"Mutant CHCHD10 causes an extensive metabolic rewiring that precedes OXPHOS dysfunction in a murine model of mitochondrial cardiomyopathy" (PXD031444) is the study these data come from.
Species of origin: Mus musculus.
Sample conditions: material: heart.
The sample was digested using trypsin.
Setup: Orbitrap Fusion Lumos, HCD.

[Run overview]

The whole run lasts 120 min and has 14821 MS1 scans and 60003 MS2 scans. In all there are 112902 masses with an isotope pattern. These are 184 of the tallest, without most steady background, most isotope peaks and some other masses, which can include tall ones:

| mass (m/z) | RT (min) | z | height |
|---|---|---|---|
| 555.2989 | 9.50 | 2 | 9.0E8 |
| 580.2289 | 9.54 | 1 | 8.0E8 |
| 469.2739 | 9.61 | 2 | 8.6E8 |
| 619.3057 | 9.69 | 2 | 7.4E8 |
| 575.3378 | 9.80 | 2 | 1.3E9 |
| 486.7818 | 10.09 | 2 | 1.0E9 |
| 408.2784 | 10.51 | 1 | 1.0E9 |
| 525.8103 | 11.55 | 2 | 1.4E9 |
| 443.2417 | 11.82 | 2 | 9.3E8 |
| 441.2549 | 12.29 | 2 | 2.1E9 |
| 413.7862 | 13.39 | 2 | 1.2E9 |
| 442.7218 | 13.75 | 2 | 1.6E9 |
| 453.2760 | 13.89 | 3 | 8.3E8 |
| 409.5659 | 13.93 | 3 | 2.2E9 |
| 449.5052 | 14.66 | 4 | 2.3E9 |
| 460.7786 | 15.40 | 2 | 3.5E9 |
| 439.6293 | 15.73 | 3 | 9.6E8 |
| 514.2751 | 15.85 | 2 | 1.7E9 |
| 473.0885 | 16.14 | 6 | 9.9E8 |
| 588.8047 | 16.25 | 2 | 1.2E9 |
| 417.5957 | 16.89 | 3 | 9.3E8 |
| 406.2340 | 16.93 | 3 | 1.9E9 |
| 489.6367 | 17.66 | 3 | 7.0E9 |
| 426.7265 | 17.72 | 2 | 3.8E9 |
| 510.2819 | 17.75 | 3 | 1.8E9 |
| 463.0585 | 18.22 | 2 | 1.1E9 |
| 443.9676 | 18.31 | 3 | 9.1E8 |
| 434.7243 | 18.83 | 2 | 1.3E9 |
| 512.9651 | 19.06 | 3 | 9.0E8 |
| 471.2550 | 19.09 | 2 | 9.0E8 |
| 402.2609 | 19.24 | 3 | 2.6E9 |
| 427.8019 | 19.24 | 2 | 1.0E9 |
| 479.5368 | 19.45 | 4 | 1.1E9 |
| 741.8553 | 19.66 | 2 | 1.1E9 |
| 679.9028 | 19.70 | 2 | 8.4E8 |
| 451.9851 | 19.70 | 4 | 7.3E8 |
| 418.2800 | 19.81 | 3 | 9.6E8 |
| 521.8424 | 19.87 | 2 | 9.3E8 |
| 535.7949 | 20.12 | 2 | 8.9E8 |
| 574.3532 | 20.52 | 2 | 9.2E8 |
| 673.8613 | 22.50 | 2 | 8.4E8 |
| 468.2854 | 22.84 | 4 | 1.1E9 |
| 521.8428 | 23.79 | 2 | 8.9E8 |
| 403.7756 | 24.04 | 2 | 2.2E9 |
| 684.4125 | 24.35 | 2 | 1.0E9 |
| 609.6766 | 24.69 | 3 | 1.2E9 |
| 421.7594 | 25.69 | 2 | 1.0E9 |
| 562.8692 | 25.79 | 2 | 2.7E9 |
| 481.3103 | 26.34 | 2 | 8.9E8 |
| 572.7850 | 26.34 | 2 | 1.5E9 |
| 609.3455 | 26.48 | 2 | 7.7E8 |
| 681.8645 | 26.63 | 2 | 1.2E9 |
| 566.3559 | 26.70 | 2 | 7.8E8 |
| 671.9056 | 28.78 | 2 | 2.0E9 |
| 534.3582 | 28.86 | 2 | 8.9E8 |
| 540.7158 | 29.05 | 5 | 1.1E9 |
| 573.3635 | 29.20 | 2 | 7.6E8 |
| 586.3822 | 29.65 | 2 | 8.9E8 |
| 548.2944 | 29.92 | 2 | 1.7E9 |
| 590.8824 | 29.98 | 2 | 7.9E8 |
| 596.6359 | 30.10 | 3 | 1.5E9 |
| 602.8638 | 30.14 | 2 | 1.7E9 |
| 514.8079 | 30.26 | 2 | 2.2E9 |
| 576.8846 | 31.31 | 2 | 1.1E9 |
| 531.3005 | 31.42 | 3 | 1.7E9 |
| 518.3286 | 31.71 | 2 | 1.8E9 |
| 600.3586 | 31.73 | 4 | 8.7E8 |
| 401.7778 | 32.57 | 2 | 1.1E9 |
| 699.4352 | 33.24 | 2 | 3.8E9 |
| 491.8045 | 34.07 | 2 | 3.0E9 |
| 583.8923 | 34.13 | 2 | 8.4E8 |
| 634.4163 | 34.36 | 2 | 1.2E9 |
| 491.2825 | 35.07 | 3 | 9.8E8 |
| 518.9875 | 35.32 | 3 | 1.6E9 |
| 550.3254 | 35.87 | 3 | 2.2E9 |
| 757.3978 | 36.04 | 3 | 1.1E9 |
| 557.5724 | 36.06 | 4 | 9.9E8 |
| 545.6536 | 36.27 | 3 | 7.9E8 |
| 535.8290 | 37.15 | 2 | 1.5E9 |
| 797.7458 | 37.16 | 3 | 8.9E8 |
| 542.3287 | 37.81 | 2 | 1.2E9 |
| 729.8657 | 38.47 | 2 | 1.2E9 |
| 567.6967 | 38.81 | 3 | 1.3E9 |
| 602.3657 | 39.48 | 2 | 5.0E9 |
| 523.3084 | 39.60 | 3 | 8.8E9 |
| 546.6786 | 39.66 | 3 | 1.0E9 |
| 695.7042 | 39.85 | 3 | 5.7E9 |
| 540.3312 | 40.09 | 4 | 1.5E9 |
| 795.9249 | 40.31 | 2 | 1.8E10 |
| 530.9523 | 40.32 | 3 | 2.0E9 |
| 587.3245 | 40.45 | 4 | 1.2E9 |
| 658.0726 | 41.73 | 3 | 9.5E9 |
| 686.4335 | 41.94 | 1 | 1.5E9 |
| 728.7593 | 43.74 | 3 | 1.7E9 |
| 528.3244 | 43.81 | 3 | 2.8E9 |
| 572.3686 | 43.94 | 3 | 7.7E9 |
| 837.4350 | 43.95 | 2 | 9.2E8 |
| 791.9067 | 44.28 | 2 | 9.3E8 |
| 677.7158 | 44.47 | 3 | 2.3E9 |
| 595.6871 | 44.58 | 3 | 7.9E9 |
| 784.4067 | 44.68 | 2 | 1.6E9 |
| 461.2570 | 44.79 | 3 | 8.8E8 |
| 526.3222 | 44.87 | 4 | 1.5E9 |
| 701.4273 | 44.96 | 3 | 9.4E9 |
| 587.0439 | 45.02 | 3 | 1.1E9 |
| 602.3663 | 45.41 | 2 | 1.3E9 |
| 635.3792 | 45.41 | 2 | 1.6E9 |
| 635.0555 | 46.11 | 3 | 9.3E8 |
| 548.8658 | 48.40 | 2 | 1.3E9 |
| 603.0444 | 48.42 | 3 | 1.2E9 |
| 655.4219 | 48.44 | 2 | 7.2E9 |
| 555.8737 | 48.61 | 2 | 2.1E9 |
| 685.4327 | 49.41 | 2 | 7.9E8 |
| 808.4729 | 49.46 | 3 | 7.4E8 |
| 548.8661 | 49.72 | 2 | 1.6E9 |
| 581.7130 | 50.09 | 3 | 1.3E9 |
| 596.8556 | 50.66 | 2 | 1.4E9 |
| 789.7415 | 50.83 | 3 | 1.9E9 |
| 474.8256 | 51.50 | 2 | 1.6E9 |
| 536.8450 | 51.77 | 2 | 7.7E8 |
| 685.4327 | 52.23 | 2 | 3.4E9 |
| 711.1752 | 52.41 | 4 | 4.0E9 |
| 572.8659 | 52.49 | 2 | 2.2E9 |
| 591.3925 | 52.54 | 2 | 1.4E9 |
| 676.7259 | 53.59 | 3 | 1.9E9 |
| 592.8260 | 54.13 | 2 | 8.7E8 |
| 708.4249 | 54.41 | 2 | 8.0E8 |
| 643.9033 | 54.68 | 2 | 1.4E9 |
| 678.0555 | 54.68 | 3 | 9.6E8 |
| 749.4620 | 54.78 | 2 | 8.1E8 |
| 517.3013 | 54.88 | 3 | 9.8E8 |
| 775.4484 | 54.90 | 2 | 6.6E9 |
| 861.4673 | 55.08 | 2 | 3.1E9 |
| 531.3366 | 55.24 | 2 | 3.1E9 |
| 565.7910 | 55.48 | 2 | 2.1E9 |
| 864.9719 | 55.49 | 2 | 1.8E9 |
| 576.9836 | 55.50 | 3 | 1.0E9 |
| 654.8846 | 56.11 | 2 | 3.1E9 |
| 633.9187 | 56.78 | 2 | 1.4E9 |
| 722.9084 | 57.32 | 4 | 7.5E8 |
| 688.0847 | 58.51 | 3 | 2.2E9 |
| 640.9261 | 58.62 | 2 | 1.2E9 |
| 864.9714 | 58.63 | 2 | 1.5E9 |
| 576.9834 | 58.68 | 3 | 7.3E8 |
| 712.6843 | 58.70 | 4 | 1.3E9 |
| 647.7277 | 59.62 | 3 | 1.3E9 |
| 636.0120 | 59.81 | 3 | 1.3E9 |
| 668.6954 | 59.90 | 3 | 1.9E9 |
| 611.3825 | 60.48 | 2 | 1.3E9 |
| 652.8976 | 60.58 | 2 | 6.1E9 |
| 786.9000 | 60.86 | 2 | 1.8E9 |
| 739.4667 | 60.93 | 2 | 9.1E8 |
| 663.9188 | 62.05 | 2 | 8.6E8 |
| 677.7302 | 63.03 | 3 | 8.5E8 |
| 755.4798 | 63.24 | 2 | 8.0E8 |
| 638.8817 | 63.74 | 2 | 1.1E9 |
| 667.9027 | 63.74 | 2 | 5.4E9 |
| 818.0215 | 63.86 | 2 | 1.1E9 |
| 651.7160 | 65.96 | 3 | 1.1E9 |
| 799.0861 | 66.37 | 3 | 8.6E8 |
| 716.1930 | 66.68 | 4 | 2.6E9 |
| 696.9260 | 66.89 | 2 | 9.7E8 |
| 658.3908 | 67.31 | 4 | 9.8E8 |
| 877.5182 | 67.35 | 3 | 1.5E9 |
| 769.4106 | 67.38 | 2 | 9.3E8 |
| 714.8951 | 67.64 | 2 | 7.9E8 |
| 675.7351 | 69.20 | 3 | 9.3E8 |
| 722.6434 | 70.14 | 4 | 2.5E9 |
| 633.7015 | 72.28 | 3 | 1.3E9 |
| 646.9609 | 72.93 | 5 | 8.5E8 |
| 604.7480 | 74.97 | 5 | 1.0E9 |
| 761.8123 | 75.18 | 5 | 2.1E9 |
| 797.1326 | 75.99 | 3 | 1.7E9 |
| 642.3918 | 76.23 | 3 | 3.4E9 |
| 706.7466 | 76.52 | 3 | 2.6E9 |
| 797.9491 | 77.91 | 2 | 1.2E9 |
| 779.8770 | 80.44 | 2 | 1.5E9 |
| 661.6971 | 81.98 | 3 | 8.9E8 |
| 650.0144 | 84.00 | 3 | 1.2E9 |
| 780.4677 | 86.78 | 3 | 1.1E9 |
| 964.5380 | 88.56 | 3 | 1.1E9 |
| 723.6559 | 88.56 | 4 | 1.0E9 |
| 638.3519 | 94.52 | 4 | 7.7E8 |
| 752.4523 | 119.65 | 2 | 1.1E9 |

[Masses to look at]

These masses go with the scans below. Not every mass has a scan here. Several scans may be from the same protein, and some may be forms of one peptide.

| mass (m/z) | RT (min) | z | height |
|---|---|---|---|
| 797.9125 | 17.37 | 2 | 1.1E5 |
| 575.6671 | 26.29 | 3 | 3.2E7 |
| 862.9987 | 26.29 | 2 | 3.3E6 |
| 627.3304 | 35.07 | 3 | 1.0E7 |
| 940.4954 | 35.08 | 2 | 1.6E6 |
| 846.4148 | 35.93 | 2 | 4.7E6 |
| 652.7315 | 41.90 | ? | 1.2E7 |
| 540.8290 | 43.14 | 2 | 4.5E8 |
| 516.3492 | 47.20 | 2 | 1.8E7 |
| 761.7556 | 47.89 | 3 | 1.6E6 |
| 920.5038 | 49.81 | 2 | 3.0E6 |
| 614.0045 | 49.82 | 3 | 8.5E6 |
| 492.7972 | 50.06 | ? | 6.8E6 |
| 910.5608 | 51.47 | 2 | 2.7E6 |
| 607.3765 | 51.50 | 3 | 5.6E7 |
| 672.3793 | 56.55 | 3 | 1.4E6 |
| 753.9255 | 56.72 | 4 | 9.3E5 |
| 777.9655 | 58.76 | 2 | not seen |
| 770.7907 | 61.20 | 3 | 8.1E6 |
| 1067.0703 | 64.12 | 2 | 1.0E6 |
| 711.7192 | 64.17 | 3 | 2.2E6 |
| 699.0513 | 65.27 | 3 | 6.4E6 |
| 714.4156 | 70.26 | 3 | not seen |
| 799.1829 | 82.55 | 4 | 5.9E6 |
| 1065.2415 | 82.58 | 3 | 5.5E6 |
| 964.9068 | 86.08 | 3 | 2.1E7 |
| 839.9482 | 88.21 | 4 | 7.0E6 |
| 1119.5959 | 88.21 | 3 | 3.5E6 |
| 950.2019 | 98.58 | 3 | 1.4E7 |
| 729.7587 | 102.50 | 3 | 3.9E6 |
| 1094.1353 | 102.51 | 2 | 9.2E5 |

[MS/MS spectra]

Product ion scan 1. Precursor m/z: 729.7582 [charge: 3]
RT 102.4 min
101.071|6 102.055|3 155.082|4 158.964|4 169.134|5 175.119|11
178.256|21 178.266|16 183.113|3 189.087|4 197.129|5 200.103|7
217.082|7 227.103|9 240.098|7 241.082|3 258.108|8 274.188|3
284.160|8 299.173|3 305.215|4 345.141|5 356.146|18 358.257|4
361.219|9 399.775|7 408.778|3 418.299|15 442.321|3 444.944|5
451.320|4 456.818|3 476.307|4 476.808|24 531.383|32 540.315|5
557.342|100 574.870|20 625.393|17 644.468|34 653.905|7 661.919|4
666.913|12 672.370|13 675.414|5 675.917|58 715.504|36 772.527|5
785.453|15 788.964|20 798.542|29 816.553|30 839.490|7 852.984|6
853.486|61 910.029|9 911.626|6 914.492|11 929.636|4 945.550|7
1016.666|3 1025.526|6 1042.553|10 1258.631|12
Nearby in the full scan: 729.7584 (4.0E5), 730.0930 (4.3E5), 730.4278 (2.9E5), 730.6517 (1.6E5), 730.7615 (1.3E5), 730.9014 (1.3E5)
Top candidate: [TMTpro]-LLLATISEQELDPVSVR
Confidence: almost certain
Assignments: 101.071 = immonium Q, 102.055 = immonium E, 169.134 = internal PV-28, 175.119 = y1, 189.087 = internal SE-28, 197.129 = internal PV, 217.082 = internal SE, 240.098 = internal EQ-18, 258.108 = internal EQ, 274.188 = y2, 284.160 = internal PVS, 305.215 = tag ion, 345.141 = internal SEQ, 361.219 = y3, 418.299 = b1, 531.383 = b2, 540.315 = y5-17, 557.342 = y5, 644.468 = b3, 672.370 = y6, 715.504 = b4, 785.453 = y7, 798.542 = b5-18, 816.553 = b5, 911.626 = b6-18, 914.492 = y8, 929.636 = b6, 1016.666 = b7, 1025.526 = y9-17, 1042.553 = y9, 1258.631 = y11

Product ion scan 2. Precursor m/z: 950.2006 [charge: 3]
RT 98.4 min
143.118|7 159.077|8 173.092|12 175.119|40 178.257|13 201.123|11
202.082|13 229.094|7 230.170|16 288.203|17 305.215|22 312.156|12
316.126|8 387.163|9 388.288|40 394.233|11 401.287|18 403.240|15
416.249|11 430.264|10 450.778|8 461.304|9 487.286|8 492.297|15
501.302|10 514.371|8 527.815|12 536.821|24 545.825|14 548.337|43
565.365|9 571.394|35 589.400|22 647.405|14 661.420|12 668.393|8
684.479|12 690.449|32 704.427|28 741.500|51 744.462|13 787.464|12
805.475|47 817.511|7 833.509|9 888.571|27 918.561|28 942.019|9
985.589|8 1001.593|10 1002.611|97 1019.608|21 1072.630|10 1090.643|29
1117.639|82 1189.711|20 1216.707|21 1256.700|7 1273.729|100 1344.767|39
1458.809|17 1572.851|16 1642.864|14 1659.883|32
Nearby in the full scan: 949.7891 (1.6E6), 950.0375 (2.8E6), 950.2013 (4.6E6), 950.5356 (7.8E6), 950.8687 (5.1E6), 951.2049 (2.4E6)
Top candidate: TGVK[TMTpro]DLTAVSNNAGVDNFGLGLLLR
Confidence: almost certain
Assignments: 159.077 = b2, 173.092 = internal TA, 175.119 = y1, 202.082 = internal SN, 229.094 = internal NN, 288.203 = y2, 305.215 = tag ion, 316.126 = internal SNN, 387.163 = internal SNNA, 394.233 = b5-18^2, 401.287 = y3, 403.240 = b5^2, 450.778 = b6-18^2, 501.302 = b7-18^2, 514.371 = y4, 536.821 = b8-18^2, 545.825 = b8^2, 548.337 = internal K[TMTpro]D, 571.394 = y5, 589.400 = internal GVK[TMTpro], 647.405 = internal VK[TMTpro]D, 661.420 = internal K[TMTpro]DL, 684.479 = y6, 690.449 = b4, 704.427 = internal GVK[TMTpro]D, 741.500 = y7, 787.464 = b5-18, 805.475 = b5, 888.571 = y8, 918.561 = b6, 985.589 = y9-17, 1001.593 = b7-18, 1002.611 = y9, 1019.608 = b7, 1072.630 = b8-18, 1090.643 = b8, 1117.639 = y10, 1189.711 = b9, 1216.707 = y11, 1256.700 = y12-17, 1273.729 = y12, 1344.767 = y13, 1458.809 = y14, 1572.851 = y15, 1642.864 = y16-17, 1659.883 = y16

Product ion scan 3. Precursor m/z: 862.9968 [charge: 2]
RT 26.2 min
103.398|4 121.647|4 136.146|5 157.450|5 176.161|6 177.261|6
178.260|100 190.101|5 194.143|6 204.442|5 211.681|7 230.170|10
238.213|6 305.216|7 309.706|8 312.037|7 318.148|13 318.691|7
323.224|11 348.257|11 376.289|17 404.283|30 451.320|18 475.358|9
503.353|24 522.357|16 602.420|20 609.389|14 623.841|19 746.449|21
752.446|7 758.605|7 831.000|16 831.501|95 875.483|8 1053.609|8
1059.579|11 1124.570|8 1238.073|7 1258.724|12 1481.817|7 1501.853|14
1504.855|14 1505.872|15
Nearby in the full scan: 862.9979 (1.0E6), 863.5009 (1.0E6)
Top candidate: [TMTpro]-VVVTM[Oxidation]EHSAK[TMTpro]
Confidence: almost certain
Assignments: 305.216 = tag ion, 376.289 = a1, 404.283 = b1, 451.320 = y1, 475.358 = a2, 503.353 = b2, 522.357 = y2, 602.420 = b3, 609.389 = y3, 746.449 = y4, 831.000 = p-64^2, 1059.579 = y7-64

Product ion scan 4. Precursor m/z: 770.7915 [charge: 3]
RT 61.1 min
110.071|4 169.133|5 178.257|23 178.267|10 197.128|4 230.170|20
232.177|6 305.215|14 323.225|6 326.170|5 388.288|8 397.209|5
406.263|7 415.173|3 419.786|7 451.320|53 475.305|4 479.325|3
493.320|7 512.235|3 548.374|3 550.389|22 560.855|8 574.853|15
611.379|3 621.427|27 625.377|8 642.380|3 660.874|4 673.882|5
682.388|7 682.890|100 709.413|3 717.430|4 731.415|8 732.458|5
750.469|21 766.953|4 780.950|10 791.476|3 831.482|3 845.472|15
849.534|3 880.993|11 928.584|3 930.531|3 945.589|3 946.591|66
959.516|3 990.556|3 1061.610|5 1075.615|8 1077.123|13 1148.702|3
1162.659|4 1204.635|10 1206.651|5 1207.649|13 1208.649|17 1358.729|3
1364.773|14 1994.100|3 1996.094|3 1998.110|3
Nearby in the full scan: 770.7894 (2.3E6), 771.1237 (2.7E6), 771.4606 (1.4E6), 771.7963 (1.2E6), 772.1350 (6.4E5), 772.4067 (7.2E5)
Top candidate: [TMTpro]-TK[TMTpro]FYTDPVEAVK[TMTpro]
Confidence: almost certain
Assignments: 169.133 = internal PV-28, 197.128 = internal PV, 305.215 = tag ion, 326.170 = internal PVE, 397.209 = internal PVEA, 406.263 = b1, 419.786 = b2^2, 451.320 = y1, 493.320 = b3^2, 550.389 = y2, 574.853 = b4^2, 621.427 = y3, 625.377 = b5^2, 673.882 = b6-18^2, 682.890 = b6^2, 731.415 = b7^2, 732.458 = y4-18, 750.469 = y4, 780.950 = b8^2, 845.472 = b9^2, 849.534 = y5, 880.993 = b10^2, 928.584 = y6-18, 930.531 = b11^2, 946.591 = y6, 1061.610 = y7, 1148.702 = b4, 1162.659 = y8, 1364.773 = b6

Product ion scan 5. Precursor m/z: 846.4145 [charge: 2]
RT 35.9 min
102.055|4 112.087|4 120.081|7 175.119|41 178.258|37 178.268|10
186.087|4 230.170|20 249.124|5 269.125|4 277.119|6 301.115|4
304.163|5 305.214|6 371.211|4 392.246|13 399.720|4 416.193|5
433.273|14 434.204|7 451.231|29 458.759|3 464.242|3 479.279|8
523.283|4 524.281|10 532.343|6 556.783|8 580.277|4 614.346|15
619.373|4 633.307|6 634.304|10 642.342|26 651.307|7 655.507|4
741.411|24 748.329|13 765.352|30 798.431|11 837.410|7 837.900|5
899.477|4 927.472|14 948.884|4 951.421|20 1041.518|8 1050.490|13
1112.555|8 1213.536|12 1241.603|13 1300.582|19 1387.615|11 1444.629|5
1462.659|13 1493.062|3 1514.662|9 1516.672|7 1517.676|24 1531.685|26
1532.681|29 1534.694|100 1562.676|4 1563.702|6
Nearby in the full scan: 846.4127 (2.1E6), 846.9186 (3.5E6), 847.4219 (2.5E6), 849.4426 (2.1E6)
Top candidate: [TMTpro]-SSYVGENAEFER
Confidence: almost certain
Assignments: 102.055 = immonium E, 112.087 = immonium R-17, 120.081 = immonium F, 175.119 = y1, 186.087 = internal NA, 249.124 = internal EF-28, 277.119 = internal EF, 301.115 = internal GEN, 304.163 = y2, 305.214 = tag ion, 392.246 = b1, 434.204 = y3-17, 451.231 = y3, 479.279 = b2, 580.277 = y4, 614.346 = a3, 633.307 = y5-18, 642.342 = b3, 651.307 = y5, 741.411 = b4, 748.329 = y6-17, 765.352 = y6, 798.431 = b5, 837.410 = p-18^2, 837.900 = p-17^2, 899.477 = a6, 927.472 = b6, 951.421 = y8, 1041.518 = b7, 1050.490 = y9, 1112.555 = b8, 1213.536 = y10, 1241.603 = b9, 1300.582 = y11

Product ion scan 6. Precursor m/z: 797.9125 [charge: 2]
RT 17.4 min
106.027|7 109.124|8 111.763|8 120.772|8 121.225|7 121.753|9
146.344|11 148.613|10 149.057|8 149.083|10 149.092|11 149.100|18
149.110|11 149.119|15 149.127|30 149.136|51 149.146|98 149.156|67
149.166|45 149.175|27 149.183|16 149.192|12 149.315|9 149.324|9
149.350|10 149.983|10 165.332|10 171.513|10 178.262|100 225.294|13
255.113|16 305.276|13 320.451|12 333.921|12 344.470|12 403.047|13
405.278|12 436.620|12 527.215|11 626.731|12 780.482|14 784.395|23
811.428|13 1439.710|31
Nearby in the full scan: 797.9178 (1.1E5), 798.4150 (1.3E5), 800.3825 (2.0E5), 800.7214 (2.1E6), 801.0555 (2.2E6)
Top candidate: [TMTpro]-GASYQPPASEQR
Confidence: about even
Assignments: 405.278 = a2, 784.395 = y7, 811.428 = b5

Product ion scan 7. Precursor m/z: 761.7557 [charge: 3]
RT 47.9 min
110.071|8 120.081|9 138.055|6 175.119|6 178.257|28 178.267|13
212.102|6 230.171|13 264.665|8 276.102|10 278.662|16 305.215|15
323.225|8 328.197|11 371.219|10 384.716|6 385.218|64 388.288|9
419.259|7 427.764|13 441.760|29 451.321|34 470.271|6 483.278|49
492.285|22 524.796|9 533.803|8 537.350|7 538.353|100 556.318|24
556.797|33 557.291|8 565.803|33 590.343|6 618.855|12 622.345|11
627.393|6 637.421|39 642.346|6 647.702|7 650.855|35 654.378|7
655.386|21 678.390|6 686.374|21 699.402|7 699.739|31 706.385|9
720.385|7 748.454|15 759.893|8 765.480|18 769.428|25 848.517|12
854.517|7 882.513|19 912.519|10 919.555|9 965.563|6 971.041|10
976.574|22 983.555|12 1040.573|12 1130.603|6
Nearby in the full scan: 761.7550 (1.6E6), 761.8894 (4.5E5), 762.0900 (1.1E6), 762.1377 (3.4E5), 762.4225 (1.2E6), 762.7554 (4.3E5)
Top candidate: [TMTpro]-GGHVNLTM[Oxidation]LGAM[Oxidation]QVSK[TMTpro]
Confidence: almost certain
Assignments: 110.071 = immonium H, 276.102 = internal M[Oxidation]Q, 278.662 = b3^2, 305.215 = tag ion, 328.197 = b4^2, 385.218 = b5^2, 419.259 = b2, 441.760 = b6^2, 451.321 = y1, 483.278 = b7-18^2, 492.285 = b7^2, 538.353 = y2, 556.318 = b3, 556.797 = b8-18^2, 557.291 = b8-17^2, 565.803 = b8^2, 622.345 = b9^2, 627.393 = a4, 637.421 = y3, 642.346 = b10-17^2, 650.855 = b10^2, 655.386 = b4, 686.374 = b11^2, 748.454 = y4-17, 759.893 = b12^2, 765.480 = y4, 769.428 = b5, 848.517 = y5-64, 854.517 = a6, 882.513 = b6, 912.519 = y5, 919.555 = y6-64, 976.574 = y7-64, 983.555 = b7, 1040.573 = y7, 1130.603 = b8

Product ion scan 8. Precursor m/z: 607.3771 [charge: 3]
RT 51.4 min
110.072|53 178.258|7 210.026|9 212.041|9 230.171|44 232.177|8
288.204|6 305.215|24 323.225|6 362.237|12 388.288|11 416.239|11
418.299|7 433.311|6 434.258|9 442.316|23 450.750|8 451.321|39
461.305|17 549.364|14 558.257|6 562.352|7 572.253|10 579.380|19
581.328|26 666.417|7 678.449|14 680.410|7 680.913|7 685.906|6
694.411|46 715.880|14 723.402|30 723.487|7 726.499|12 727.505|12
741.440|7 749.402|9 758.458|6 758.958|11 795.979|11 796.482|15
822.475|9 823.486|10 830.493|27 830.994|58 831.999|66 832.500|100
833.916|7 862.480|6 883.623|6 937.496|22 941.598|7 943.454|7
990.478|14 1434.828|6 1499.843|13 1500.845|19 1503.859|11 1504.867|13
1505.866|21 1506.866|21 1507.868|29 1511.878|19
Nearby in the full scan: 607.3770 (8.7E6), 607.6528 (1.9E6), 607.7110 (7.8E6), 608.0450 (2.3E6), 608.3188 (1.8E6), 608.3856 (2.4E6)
Top candidate: [TMTpro]-GVFDVDK[TMTpro]K[TMTpro]
Confidence: almost certain
Assignments: 305.215 = tag ion, 362.237 = b1, 433.311 = a2, 442.316 = y2^2, 451.321 = y1, 461.305 = b2, 549.364 = y4^2, 680.410 = y6^2, 680.913 = y6^2+i, 723.402 = b4, 822.475 = b5, 883.623 = y2, 937.496 = b6

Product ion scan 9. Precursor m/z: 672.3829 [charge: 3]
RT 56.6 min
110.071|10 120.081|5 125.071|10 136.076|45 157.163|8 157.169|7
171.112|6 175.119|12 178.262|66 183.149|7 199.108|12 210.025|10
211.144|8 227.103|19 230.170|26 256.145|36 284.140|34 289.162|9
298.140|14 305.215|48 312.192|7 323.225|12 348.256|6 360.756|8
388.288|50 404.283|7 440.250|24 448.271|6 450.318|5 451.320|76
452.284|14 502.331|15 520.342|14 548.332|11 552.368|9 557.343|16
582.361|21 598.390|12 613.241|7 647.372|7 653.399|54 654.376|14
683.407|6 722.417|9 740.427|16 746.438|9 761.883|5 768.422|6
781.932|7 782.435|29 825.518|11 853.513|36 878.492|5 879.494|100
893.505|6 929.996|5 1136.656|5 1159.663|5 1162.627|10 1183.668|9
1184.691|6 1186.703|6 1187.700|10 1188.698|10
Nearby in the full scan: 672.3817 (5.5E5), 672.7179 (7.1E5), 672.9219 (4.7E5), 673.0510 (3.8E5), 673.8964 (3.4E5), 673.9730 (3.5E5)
Top candidate: LGYSK[TMTpro]PWPEAMK[TMTpro]
Confidence: almost certain
Assignments: 136.076 = immonium Y, 171.112 = b2, 298.140 = internal PEA, 305.215 = tag ion, 440.250 = y5^2, 451.320 = y1, 582.361 = y2, 653.399 = y3, 683.407 = internal YSK[TMTpro], 740.427 = internal GYSK[TMTpro], 782.435 = y4, 825.518 = a5, 853.513 = b5, 879.494 = y5, 1162.627 = y7

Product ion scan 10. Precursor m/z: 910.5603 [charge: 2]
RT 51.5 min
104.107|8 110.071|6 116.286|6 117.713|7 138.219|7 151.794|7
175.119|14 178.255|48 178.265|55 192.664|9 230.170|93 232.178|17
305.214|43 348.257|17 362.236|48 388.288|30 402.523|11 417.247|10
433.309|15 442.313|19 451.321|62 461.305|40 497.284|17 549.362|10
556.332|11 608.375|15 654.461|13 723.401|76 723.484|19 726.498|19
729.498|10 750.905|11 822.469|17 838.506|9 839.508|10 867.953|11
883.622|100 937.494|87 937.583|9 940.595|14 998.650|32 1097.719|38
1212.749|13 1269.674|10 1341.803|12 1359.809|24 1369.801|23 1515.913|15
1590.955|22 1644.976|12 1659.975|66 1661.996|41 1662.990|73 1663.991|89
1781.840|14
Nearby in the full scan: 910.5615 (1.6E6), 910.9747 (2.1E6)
The same neutral mass as scan 8, in a different charge state and at about the same time. Shared peaks include scan 8's b1, b2, b4, b5, b6, y1, y2 and y4^2.
Top candidate: [TMTpro]-GVFDVDK[TMTpro]K[TMTpro]
Confidence: almost certain
Assignments: 305.214 = tag ion, 362.236 = b1, 433.309 = a2, 451.321 = y1, 461.305 = b2, 549.362 = y4^2, 608.375 = b3, 723.401 = b4, 822.469 = b5, 883.622 = y2, 937.494 = b6, 998.650 = y3, 1097.719 = y4, 1212.749 = y5, 1341.803 = y6-18, 1359.809 = y6, 1369.801 = b7

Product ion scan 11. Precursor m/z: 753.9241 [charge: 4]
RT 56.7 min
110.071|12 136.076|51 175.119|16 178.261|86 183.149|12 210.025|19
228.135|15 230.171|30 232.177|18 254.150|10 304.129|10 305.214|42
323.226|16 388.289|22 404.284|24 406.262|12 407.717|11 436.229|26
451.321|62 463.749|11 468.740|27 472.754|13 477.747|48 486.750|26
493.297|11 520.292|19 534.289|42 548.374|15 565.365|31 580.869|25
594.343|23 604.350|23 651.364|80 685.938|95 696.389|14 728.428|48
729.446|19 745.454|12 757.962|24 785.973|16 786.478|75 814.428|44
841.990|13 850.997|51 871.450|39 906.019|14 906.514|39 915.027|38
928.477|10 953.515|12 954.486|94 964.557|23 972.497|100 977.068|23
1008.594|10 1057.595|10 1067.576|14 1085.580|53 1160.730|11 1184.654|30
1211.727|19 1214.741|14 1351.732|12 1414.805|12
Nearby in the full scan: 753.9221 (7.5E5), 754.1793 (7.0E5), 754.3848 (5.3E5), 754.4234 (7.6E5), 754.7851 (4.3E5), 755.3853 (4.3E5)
Top candidate: [TMTpro]-TSTGYGTLVQEGGSPIK[TMTpro]YNK[TMTpro]
Confidence: almost certain
Assignments: 136.076 = immonium Y, 228.135 = internal VQ, 305.214 = tag ion, 406.262 = b1, 451.321 = y1, 493.297 = b2, 565.365 = y2, 580.869 = y4^2, 594.343 = b3, 651.364 = b4, 685.938 = y6^2, 728.428 = y3, 729.446 = y7^2, 757.962 = y8^2, 786.478 = y9^2, 814.428 = b5, 841.990 = y10-18^2, 850.997 = y10^2, 871.450 = b6, 906.019 = y11-18^2, 906.514 = y11-17^2, 915.027 = y11^2, 954.486 = b7-18, 964.557 = y12^2, 972.497 = b7, 1067.576 = b8-18, 1085.580 = b8, 1160.730 = y4, 1184.654 = b9

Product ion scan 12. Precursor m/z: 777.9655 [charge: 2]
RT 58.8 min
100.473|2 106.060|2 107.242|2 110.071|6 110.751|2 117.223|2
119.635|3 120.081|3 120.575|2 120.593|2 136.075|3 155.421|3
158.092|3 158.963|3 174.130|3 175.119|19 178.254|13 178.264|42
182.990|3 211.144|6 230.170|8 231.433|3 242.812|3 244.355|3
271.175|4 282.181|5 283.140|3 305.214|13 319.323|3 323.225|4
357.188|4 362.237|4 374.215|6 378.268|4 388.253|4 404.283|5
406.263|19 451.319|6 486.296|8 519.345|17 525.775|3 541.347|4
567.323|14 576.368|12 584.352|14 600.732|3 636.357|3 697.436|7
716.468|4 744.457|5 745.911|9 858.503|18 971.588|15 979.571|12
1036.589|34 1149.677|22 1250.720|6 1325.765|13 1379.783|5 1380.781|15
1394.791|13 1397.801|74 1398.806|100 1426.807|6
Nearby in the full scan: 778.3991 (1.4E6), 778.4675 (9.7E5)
Top candidate: [TMTpro]-TLGPANLPLAQR
Confidence: highly likely
Assignments: 158.092 = y1-17, 175.119 = y1, 282.181 = internal PLA, 283.140 = internal PAN, 305.214 = tag ion, 357.188 = y3-17, 374.215 = y3, 378.268 = a1, 406.263 = b1, 519.345 = b2, 567.323 = y5-17, 576.368 = b3, 584.352 = y5, 697.436 = y6, 716.468 = a5, 744.457 = b5, 858.503 = b6, 971.588 = b7, 979.571 = y9, 1036.589 = y10, 1149.677 = y11

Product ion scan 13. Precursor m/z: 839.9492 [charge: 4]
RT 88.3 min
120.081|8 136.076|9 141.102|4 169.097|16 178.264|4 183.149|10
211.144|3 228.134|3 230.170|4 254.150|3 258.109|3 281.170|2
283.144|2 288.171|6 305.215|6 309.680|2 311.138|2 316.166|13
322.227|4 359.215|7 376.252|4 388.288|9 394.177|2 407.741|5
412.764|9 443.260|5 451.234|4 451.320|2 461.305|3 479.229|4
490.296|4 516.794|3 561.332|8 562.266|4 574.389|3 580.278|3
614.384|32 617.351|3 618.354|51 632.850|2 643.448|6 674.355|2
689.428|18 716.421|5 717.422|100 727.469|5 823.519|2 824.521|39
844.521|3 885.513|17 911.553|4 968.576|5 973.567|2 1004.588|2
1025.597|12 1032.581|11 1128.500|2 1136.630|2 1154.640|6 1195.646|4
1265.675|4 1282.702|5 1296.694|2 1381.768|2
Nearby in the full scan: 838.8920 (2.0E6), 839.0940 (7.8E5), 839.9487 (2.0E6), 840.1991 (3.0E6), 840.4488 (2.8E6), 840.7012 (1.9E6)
Top candidate: [TMTpro]-AGGAGVPAFYTSTGYGTLVQEGGSPIK[TMTpro]Y
Confidence: almost certain
Assignments: 120.081 = immonium F, 136.076 = immonium Y, 141.102 = internal PA-28, 169.097 = internal PA, 183.149 = internal PI-28, 211.144 = internal PI, 228.134 = internal VQ, 254.150 = internal GVP, 258.109 = internal QE, 283.144 = internal FY-28, 305.215 = tag ion, 311.138 = internal FY, 316.166 = internal PAF, 376.252 = b1, 412.764 = y4^2, 479.229 = internal PAFY, 490.296 = b3, 561.332 = b4, 580.278 = internal PAFYT, 614.384 = y2, 618.354 = b5, 632.850 = y9-18^2, 643.448 = internal PIK[TMTpro], 689.428 = a6, 717.422 = b6, 727.469 = y3, 824.521 = y4, 885.513 = b8, 911.553 = y5, 968.576 = y6, 1004.588 = a9, 1025.597 = y7, 1032.581 = b9, 1136.630 = y8-18, 1154.640 = y8, 1195.646 = b10, 1265.675 = y9-17, 1282.702 = y9, 1296.694 = b11, 1381.768 = y10

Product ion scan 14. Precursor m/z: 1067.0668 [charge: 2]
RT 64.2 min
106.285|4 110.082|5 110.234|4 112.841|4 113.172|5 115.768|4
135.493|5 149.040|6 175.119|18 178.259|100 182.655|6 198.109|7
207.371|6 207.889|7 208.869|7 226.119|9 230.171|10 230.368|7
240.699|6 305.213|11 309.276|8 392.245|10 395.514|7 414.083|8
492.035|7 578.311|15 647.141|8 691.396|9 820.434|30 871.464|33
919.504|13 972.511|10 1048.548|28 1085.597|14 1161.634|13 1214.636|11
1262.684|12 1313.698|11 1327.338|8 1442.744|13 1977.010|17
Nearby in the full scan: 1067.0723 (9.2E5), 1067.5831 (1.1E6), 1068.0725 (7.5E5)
Top candidate: [TMTpro]-SGELEVELTPQGTLAER
Confidence: highly likely
Assignments: 175.119 = y1, 226.119 = internal PQ, 305.213 = tag ion, 392.245 = b1, 578.311 = b3, 691.396 = b4, 820.434 = b5, 871.464 = y8, 919.504 = b6, 972.511 = y9, 1048.548 = b7, 1085.597 = y10, 1161.634 = b8, 1214.636 = y11, 1262.684 = b9, 1313.698 = y12, 1442.744 = y13

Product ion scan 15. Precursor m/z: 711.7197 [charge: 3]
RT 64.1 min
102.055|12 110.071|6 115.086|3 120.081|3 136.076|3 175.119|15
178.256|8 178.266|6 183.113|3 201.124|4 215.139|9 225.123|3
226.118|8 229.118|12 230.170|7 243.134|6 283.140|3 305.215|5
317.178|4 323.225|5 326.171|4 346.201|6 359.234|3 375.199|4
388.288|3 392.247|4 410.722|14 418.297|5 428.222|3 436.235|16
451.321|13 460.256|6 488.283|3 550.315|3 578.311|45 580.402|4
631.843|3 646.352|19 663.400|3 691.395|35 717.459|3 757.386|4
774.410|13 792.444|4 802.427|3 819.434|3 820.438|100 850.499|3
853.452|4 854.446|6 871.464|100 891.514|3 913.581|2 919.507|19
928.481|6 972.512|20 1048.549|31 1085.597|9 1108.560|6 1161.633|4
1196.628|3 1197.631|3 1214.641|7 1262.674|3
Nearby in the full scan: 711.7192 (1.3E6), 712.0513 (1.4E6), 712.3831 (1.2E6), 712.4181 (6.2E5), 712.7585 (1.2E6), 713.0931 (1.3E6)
Same neutral mass as scan 14, in a different charge state and at about the same time. Shared peaks include that scan's b7, b8, b9, y1, y8, y9, y10 and y11.
Top candidate: [TMTpro]-SGELEVELTPQGTLAER
Confidence: almost certain
Assignments: 102.055 = immonium E, 175.119 = y1, 201.124 = internal EV-28, 215.139 = internal LT, 225.123 = internal EL-18, 226.118 = internal PQ, 229.118 = internal EV, 243.134 = internal EL, 283.140 = internal PQG, 305.215 = tag ion, 375.199 = y3, 392.247 = b1, 436.235 = y8^2, 488.283 = y4, 550.315 = a3, 578.311 = b3, 646.352 = y6, 663.400 = a4, 691.395 = b4, 757.386 = y7-17, 774.410 = y7, 792.444 = a5, 802.427 = b5-18, 820.438 = b5, 853.452 = y8-18, 871.464 = y8, 891.514 = a6, 919.507 = b6, 972.512 = y9, 1048.549 = b7, 1085.597 = y10, 1161.633 = b8, 1196.628 = y11-18, 1197.631 = y11-18+i, 1214.641 = y11, 1262.674 = b9

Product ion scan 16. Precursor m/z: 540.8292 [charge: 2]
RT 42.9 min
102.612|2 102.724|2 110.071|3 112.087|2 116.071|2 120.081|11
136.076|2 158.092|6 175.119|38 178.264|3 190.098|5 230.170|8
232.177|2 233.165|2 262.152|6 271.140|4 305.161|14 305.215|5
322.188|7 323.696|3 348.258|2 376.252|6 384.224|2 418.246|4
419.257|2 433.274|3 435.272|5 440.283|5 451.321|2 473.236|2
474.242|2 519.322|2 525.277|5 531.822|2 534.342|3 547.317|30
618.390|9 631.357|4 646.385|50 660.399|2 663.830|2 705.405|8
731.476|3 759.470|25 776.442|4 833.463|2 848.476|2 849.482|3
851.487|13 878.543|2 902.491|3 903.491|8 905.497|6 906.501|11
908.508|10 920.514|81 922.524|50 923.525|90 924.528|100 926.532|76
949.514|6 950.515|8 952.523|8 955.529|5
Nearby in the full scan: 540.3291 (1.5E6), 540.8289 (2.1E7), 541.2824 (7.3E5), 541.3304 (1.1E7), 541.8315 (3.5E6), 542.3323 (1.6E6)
Top candidate: [TMTpro]-AGNVIFR
Confidence: almost certain
Assignments: 112.087 = immonium R-17, 120.081 = immonium F, 158.092 = y1-17, 175.119 = y1, 271.140 = internal GNV, 305.161 = y2-17, 305.215 = tag ion, 322.188 = y2, 348.258 = a1, 376.252 = b1, 384.224 = internal GNVI, 418.246 = y3-17, 433.274 = b2, 435.272 = y3, 519.322 = a3, 531.822 = p-18^2, 534.342 = y4, 547.317 = b3, 618.390 = a4, 631.357 = y5-17, 646.385 = b4, 705.405 = y6, 731.476 = a5, 759.470 = b5

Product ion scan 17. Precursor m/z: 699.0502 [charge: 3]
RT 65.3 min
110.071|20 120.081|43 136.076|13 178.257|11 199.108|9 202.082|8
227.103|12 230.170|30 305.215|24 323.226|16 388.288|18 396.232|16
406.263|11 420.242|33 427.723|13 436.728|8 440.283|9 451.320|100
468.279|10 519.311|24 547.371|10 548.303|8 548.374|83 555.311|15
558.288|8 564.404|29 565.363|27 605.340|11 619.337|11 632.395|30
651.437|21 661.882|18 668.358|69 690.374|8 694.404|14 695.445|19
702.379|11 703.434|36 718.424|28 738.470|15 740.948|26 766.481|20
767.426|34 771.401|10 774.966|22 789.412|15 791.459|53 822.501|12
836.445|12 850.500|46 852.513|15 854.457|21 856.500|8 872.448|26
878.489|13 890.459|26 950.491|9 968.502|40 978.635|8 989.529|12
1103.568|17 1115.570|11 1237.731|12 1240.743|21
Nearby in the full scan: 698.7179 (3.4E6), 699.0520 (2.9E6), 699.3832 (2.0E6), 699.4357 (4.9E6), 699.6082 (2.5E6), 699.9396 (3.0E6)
Top candidate: [TMTpro]-TFDVSNFQNSSIK[TMTpro]
Confidence: almost certain
Assignments: 120.081 = immonium F, 305.215 = tag ion, 406.263 = b1, 451.320 = y1, 564.404 = y2, 651.437 = y3, 668.358 = b3, 738.470 = y4, 767.426 = b4, 836.445 = b5-18, 852.513 = y5, 854.457 = b5, 950.491 = b6-18, 968.502 = b6, 1115.570 = b7

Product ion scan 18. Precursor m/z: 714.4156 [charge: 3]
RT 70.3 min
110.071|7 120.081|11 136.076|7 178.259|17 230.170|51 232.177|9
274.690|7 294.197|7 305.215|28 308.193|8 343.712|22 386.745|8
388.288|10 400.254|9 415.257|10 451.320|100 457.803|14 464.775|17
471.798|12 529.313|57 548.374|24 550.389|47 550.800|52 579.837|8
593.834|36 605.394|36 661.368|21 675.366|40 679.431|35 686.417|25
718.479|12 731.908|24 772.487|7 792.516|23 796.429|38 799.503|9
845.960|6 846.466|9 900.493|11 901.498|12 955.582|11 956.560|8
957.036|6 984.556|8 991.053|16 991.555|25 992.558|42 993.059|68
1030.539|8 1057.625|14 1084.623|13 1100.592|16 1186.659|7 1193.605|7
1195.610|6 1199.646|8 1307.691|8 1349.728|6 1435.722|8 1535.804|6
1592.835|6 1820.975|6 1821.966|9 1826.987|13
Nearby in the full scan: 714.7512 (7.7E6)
Top candidate: none found

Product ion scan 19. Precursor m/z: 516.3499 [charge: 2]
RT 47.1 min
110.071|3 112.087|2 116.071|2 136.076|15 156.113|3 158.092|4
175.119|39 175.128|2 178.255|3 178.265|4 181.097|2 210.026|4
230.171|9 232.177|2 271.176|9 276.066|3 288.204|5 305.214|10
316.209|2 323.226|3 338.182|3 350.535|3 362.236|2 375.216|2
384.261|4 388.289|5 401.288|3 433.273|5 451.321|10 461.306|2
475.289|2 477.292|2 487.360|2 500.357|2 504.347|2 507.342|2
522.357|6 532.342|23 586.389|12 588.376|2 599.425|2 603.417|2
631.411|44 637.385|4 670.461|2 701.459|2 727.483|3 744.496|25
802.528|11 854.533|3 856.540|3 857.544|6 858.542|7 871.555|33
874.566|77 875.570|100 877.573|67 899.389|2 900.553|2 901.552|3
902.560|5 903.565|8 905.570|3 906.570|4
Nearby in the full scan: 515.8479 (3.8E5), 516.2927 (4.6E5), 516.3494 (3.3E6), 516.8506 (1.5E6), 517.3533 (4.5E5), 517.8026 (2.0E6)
Top candidate: [TMTpro]-GAVVILR
Confidence: almost certain
Assignments: 112.087 = immonium R-17, 158.092 = y1-17, 175.119 = y1, 271.176 = y2-17, 288.204 = y2, 305.214 = tag ion, 362.236 = b1, 384.261 = y3-17, 401.288 = y3, 433.273 = b2, 500.357 = y4, 504.347 = a3, 507.342 = p-18^2, 532.342 = b3, 599.425 = y5, 603.417 = a4, 631.411 = b4, 670.461 = y6, 744.496 = b5

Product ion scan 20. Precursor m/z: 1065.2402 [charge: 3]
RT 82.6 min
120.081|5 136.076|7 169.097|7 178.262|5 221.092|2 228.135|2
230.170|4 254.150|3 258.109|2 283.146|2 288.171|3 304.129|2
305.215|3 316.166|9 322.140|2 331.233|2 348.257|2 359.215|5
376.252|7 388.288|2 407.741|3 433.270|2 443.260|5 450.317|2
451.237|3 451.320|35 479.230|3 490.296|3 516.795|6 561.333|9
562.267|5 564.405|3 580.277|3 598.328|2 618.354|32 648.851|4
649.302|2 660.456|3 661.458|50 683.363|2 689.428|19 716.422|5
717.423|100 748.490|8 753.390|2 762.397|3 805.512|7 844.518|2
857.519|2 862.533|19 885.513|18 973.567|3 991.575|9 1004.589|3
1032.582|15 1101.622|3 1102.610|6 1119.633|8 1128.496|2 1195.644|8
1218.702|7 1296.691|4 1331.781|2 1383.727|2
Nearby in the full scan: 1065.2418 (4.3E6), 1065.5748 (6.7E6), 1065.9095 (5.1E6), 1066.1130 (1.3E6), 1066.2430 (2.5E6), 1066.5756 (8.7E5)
Compared with scan 13, the neutral mass is about 163.07 Da lighter. Recurring here: scan 13's b3, b4, b5, b6, b8, b9, b10 and b11. Shifted by that mass, divided by the ion's charge: scan 13's y2 to 451.320 (y1 here), y3 to 564.405 (y2 here), y4 to 661.458 (y3 here), y4^2 to 331.233 (y3^2 here), y5 to 748.490 (y4 here).
Top candidate: [TMTpro]-AGGAGVPAFYTSTGYGTLVQEGGSPIK[TMTpro]
Confidence: almost certain
Assignments: 120.081 = immonium F, 136.076 = immonium Y, 169.097 = internal PA, 221.092 = internal GY, 228.135 = internal VQ, 254.150 = internal GVP, 258.109 = internal QE, 304.129 = internal TGY-18, 305.215 = tag ion, 316.166 = internal PAF, 322.140 = internal TGY, 331.233 = y3^2, 348.257 = a1, 376.252 = b1, 433.270 = b2, 451.320 = y1, 479.230 = internal PAFY, 490.296 = b3, 561.333 = b4, 564.405 = y2, 580.277 = internal PAFYT, 618.354 = b5, 661.458 = y3, 689.428 = a6, 717.423 = b6, 748.490 = y4, 805.512 = y5, 844.518 = y6-18, 857.519 = a8, 862.533 = y6, 885.513 = b8, 973.567 = y7-18, 991.575 = y7, 1004.589 = a9, 1032.582 = b9, 1101.622 = y8-18, 1102.610 = y8-17, 1119.633 = y8, 1195.644 = b10, 1218.702 = y9, 1296.691 = b11, 1331.781 = y10, 1383.727 = b12

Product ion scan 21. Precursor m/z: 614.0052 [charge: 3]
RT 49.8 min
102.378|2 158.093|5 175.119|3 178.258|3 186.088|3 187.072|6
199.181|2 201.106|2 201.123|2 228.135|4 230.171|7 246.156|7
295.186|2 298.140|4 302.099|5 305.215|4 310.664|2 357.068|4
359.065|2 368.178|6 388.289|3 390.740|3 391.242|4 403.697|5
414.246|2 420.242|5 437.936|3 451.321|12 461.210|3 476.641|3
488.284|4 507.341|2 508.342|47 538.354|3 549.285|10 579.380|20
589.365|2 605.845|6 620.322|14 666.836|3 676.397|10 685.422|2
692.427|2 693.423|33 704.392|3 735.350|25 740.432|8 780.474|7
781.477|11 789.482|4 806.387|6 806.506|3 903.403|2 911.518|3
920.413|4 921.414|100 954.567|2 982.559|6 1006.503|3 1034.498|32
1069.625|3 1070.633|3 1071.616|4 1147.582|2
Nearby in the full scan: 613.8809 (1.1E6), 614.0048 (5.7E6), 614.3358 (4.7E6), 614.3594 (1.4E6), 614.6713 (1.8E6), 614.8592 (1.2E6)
Top candidate: [TMTpro]-DEADADLINAGK[TMTpro]
Confidence: almost certain
Assignments: 158.093 = internal NA-28, 186.088 = internal NA, 187.072 = internal AD, 228.135 = internal IN, 302.099 = internal DAD, 305.215 = tag ion, 420.242 = b1, 451.321 = y1, 508.342 = y2, 549.285 = b2, 579.380 = y3, 620.322 = b3, 676.397 = y4-17, 693.423 = y4, 735.350 = b4, 789.482 = y5-17, 806.387 = b5, 806.506 = y5, 903.403 = b6-18, 921.414 = b6, 1006.503 = a7, 1034.498 = b7, 1147.582 = b8

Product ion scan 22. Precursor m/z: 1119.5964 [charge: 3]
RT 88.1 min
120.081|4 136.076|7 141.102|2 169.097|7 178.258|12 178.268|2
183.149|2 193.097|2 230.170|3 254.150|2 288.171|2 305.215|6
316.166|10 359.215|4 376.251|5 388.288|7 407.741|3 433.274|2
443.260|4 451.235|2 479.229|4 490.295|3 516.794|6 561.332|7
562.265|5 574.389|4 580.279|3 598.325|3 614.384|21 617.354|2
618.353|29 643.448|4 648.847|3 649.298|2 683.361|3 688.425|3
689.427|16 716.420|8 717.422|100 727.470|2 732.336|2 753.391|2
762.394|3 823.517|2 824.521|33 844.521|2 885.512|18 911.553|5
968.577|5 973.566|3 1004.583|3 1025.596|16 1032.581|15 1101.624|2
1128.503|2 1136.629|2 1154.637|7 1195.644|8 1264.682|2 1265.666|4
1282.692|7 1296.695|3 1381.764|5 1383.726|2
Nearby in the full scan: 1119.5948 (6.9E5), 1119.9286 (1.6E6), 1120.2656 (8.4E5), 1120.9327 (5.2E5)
Same neutral mass as scan 13, in a different charge state and at about the same time. Shared peaks include scan 13's y3, y4, y5, y6, y7, y8, y9 and y10.
Top candidate: [TMTpro]-AGGAGVPAFYTSTGYGTLVQEGGSPIK[TMTpro]Y
Confidence: almost certain
Assignments: 120.081 = immonium F, 136.076 = immonium Y, 141.102 = internal PA-28, 169.097 = internal PA, 254.150 = internal GVP, 305.215 = tag ion, 316.166 = internal PAF, 376.251 = b1, 433.274 = b2, 479.229 = internal PAFY, 490.295 = b3, 561.332 = b4, 580.279 = internal PAFYT, 614.384 = y2, 618.353 = b5, 643.448 = internal PIK[TMTpro], 689.427 = a6, 717.422 = b6, 727.470 = y3, 824.521 = y4, 885.512 = b8, 911.553 = y5, 968.577 = y6, 1004.583 = a9, 1025.596 = y7, 1032.581 = b9, 1136.629 = y8-18, 1154.637 = y8, 1195.644 = b10, 1264.682 = y9-18, 1265.666 = y9-17, 1282.692 = y9, 1296.695 = b11, 1381.764 = y10, 1383.726 = b12

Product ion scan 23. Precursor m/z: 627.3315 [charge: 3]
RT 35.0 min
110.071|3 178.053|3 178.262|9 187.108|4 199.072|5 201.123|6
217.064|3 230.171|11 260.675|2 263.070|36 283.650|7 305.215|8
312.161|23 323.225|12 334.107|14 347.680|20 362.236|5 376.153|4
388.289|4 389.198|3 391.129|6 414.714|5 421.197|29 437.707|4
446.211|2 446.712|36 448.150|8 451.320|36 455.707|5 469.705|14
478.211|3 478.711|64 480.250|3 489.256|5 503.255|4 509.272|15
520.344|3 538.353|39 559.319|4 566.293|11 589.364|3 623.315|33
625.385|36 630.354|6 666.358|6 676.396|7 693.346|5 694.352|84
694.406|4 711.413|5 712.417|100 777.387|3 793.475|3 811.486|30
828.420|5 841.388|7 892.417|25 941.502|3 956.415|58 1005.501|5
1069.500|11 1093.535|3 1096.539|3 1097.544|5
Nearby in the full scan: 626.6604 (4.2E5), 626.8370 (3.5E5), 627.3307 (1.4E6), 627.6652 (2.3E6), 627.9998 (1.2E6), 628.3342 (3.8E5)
Top candidate: [TMTpro]-GM[Oxidation]GGAM[Oxidation]DLVSSSK[TMTpro]
Confidence: almost certain
Assignments: 187.108 = internal VS, 260.675 = y2-18^2, 263.070 = internal M[Oxidation]D, 305.215 = tag ion, 334.107 = internal AM[Oxidation]D, 362.236 = b1, 376.153 = internal M[Oxidation]DL, 391.129 = internal GAM[Oxidation]D, 451.320 = y1, 509.272 = b2, 520.344 = y2-18, 538.353 = y2, 559.319 = b4-64, 566.293 = b3, 623.315 = b4, 625.385 = y3, 630.354 = b5-64, 666.358 = a5, 694.352 = b5, 694.406 = y4-18, 712.417 = y4, 777.387 = b6-64, 793.475 = y5-18, 811.486 = y5, 841.388 = b6, 892.417 = b7-64, 956.415 = b7, 1005.501 = b8-64, 1069.500 = b8

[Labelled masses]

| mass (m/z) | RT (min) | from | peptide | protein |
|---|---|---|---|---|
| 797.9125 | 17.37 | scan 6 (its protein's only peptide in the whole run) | [TMTpro]-GASYQPPASEQR (uncertain) | Cd5l, if the peptide is right (rests on one peptide) |
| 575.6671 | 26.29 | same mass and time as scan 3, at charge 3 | [TMTpro]-VVVTM[Oxidation]EHSAK[TMTpro] | Oxct1 |
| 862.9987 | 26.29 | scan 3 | [TMTpro]-VVVTM[Oxidation]EHSAK[TMTpro] | Oxct1 |
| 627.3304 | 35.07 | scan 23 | [TMTpro]-GM[Oxidation]GGAM[Oxidation]DLVSSSK[TMTpro] | Oxct1 |
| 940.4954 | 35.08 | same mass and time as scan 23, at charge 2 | [TMTpro]-GM[Oxidation]GGAM[Oxidation]DLVSSSK[TMTpro] | Oxct1 |
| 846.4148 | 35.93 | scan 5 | [TMTpro]-SSYVGENAEFER | Oxct1 |
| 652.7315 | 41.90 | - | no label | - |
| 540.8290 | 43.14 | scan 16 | [TMTpro]-AGNVIFR | Oxct1 |
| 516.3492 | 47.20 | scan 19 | [TMTpro]-GAVVILR | Itga7 |
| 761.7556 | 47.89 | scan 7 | [TMTpro]-GGHVNLTM[Oxidation]LGAM[Oxidation]QVSK[TMTpro] | Oxct1 |
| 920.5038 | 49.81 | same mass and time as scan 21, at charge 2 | [TMTpro]-DEADADLINAGK[TMTpro] | Oxct1 |
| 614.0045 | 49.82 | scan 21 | [TMTpro]-DEADADLINAGK[TMTpro] | Oxct1 |
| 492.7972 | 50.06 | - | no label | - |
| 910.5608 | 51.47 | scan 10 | [TMTpro]-GVFDVDK[TMTpro]K[TMTpro] | Oxct1 |
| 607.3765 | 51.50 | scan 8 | [TMTpro]-GVFDVDK[TMTpro]K[TMTpro] | Oxct1 |
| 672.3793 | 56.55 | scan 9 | LGYSK[TMTpro]PWPEAMK[TMTpro] | Ace |
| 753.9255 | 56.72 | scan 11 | [TMTpro]-TSTGYGTLVQEGGSPIK[TMTpro]YNK[TMTpro] | Oxct1 |
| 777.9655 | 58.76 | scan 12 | [TMTpro]-TLGPANLPLAQR | Ace |
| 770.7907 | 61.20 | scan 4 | [TMTpro]-TK[TMTpro]FYTDPVEAVK[TMTpro] | Oxct1 |
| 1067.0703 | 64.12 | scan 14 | [TMTpro]-SGELEVELTPQGTLAER | Oxct1 |
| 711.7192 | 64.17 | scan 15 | [TMTpro]-SGELEVELTPQGTLAER | Oxct1 |
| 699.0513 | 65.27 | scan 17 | [TMTpro]-TFDVSNFQNSSIK[TMTpro] | Ace |
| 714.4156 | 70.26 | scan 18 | no label | - |
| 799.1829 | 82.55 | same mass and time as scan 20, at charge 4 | [TMTpro]-AGGAGVPAFYTSTGYGTLVQEGGSPIK[TMTpro] | Oxct1 |
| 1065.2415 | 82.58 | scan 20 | [TMTpro]-AGGAGVPAFYTSTGYGTLVQEGGSPIK[TMTpro] | Oxct1 |
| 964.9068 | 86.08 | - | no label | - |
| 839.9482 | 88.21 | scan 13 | [TMTpro]-AGGAGVPAFYTSTGYGTLVQEGGSPIK[TMTpro]Y | Oxct1 |
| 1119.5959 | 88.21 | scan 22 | [TMTpro]-AGGAGVPAFYTSTGYGTLVQEGGSPIK[TMTpro]Y | Oxct1 |
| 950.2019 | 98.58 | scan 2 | TGVK[TMTpro]DLTAVSNNAGVDNFGLGLLLR | Oxct1 |
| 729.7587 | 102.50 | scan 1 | [TMTpro]-LLLATISEQELDPVSVR | Itga7 |
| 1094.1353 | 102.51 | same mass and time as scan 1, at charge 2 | [TMTpro]-LLLATISEQELDPVSVR | Itga7 |

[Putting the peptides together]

- Scans 1 and 19: 2 peptides of Integrin alpha-7 (Itga7, Q61738). These scans cover residues 336-342 and 826-842 of its 1179 residues.
- Scans 2, 3, 4, 5, 7, 8, 10, 11, 13, 14, 15, 16, 20, 21, 22 and 23: 13 peptides of Succinyl-CoA:3-ketoacid coenzyme A transferase 1, mitochondrial (Oxct1, Q9D0K2). These scans cover residues 40-51, 80-104, 113-124, 128-144, 147-176, 218-224, 357-368, 391-406, 422-434, 437-446 and 474-481 of its 520 residues.
- Scans 9, 12 and 17: 3 peptides of Angiotensin-converting enzyme (Ace, P09470). These scans cover residues 131-142, 711-723 and 1178-1189 of its 1312 residues.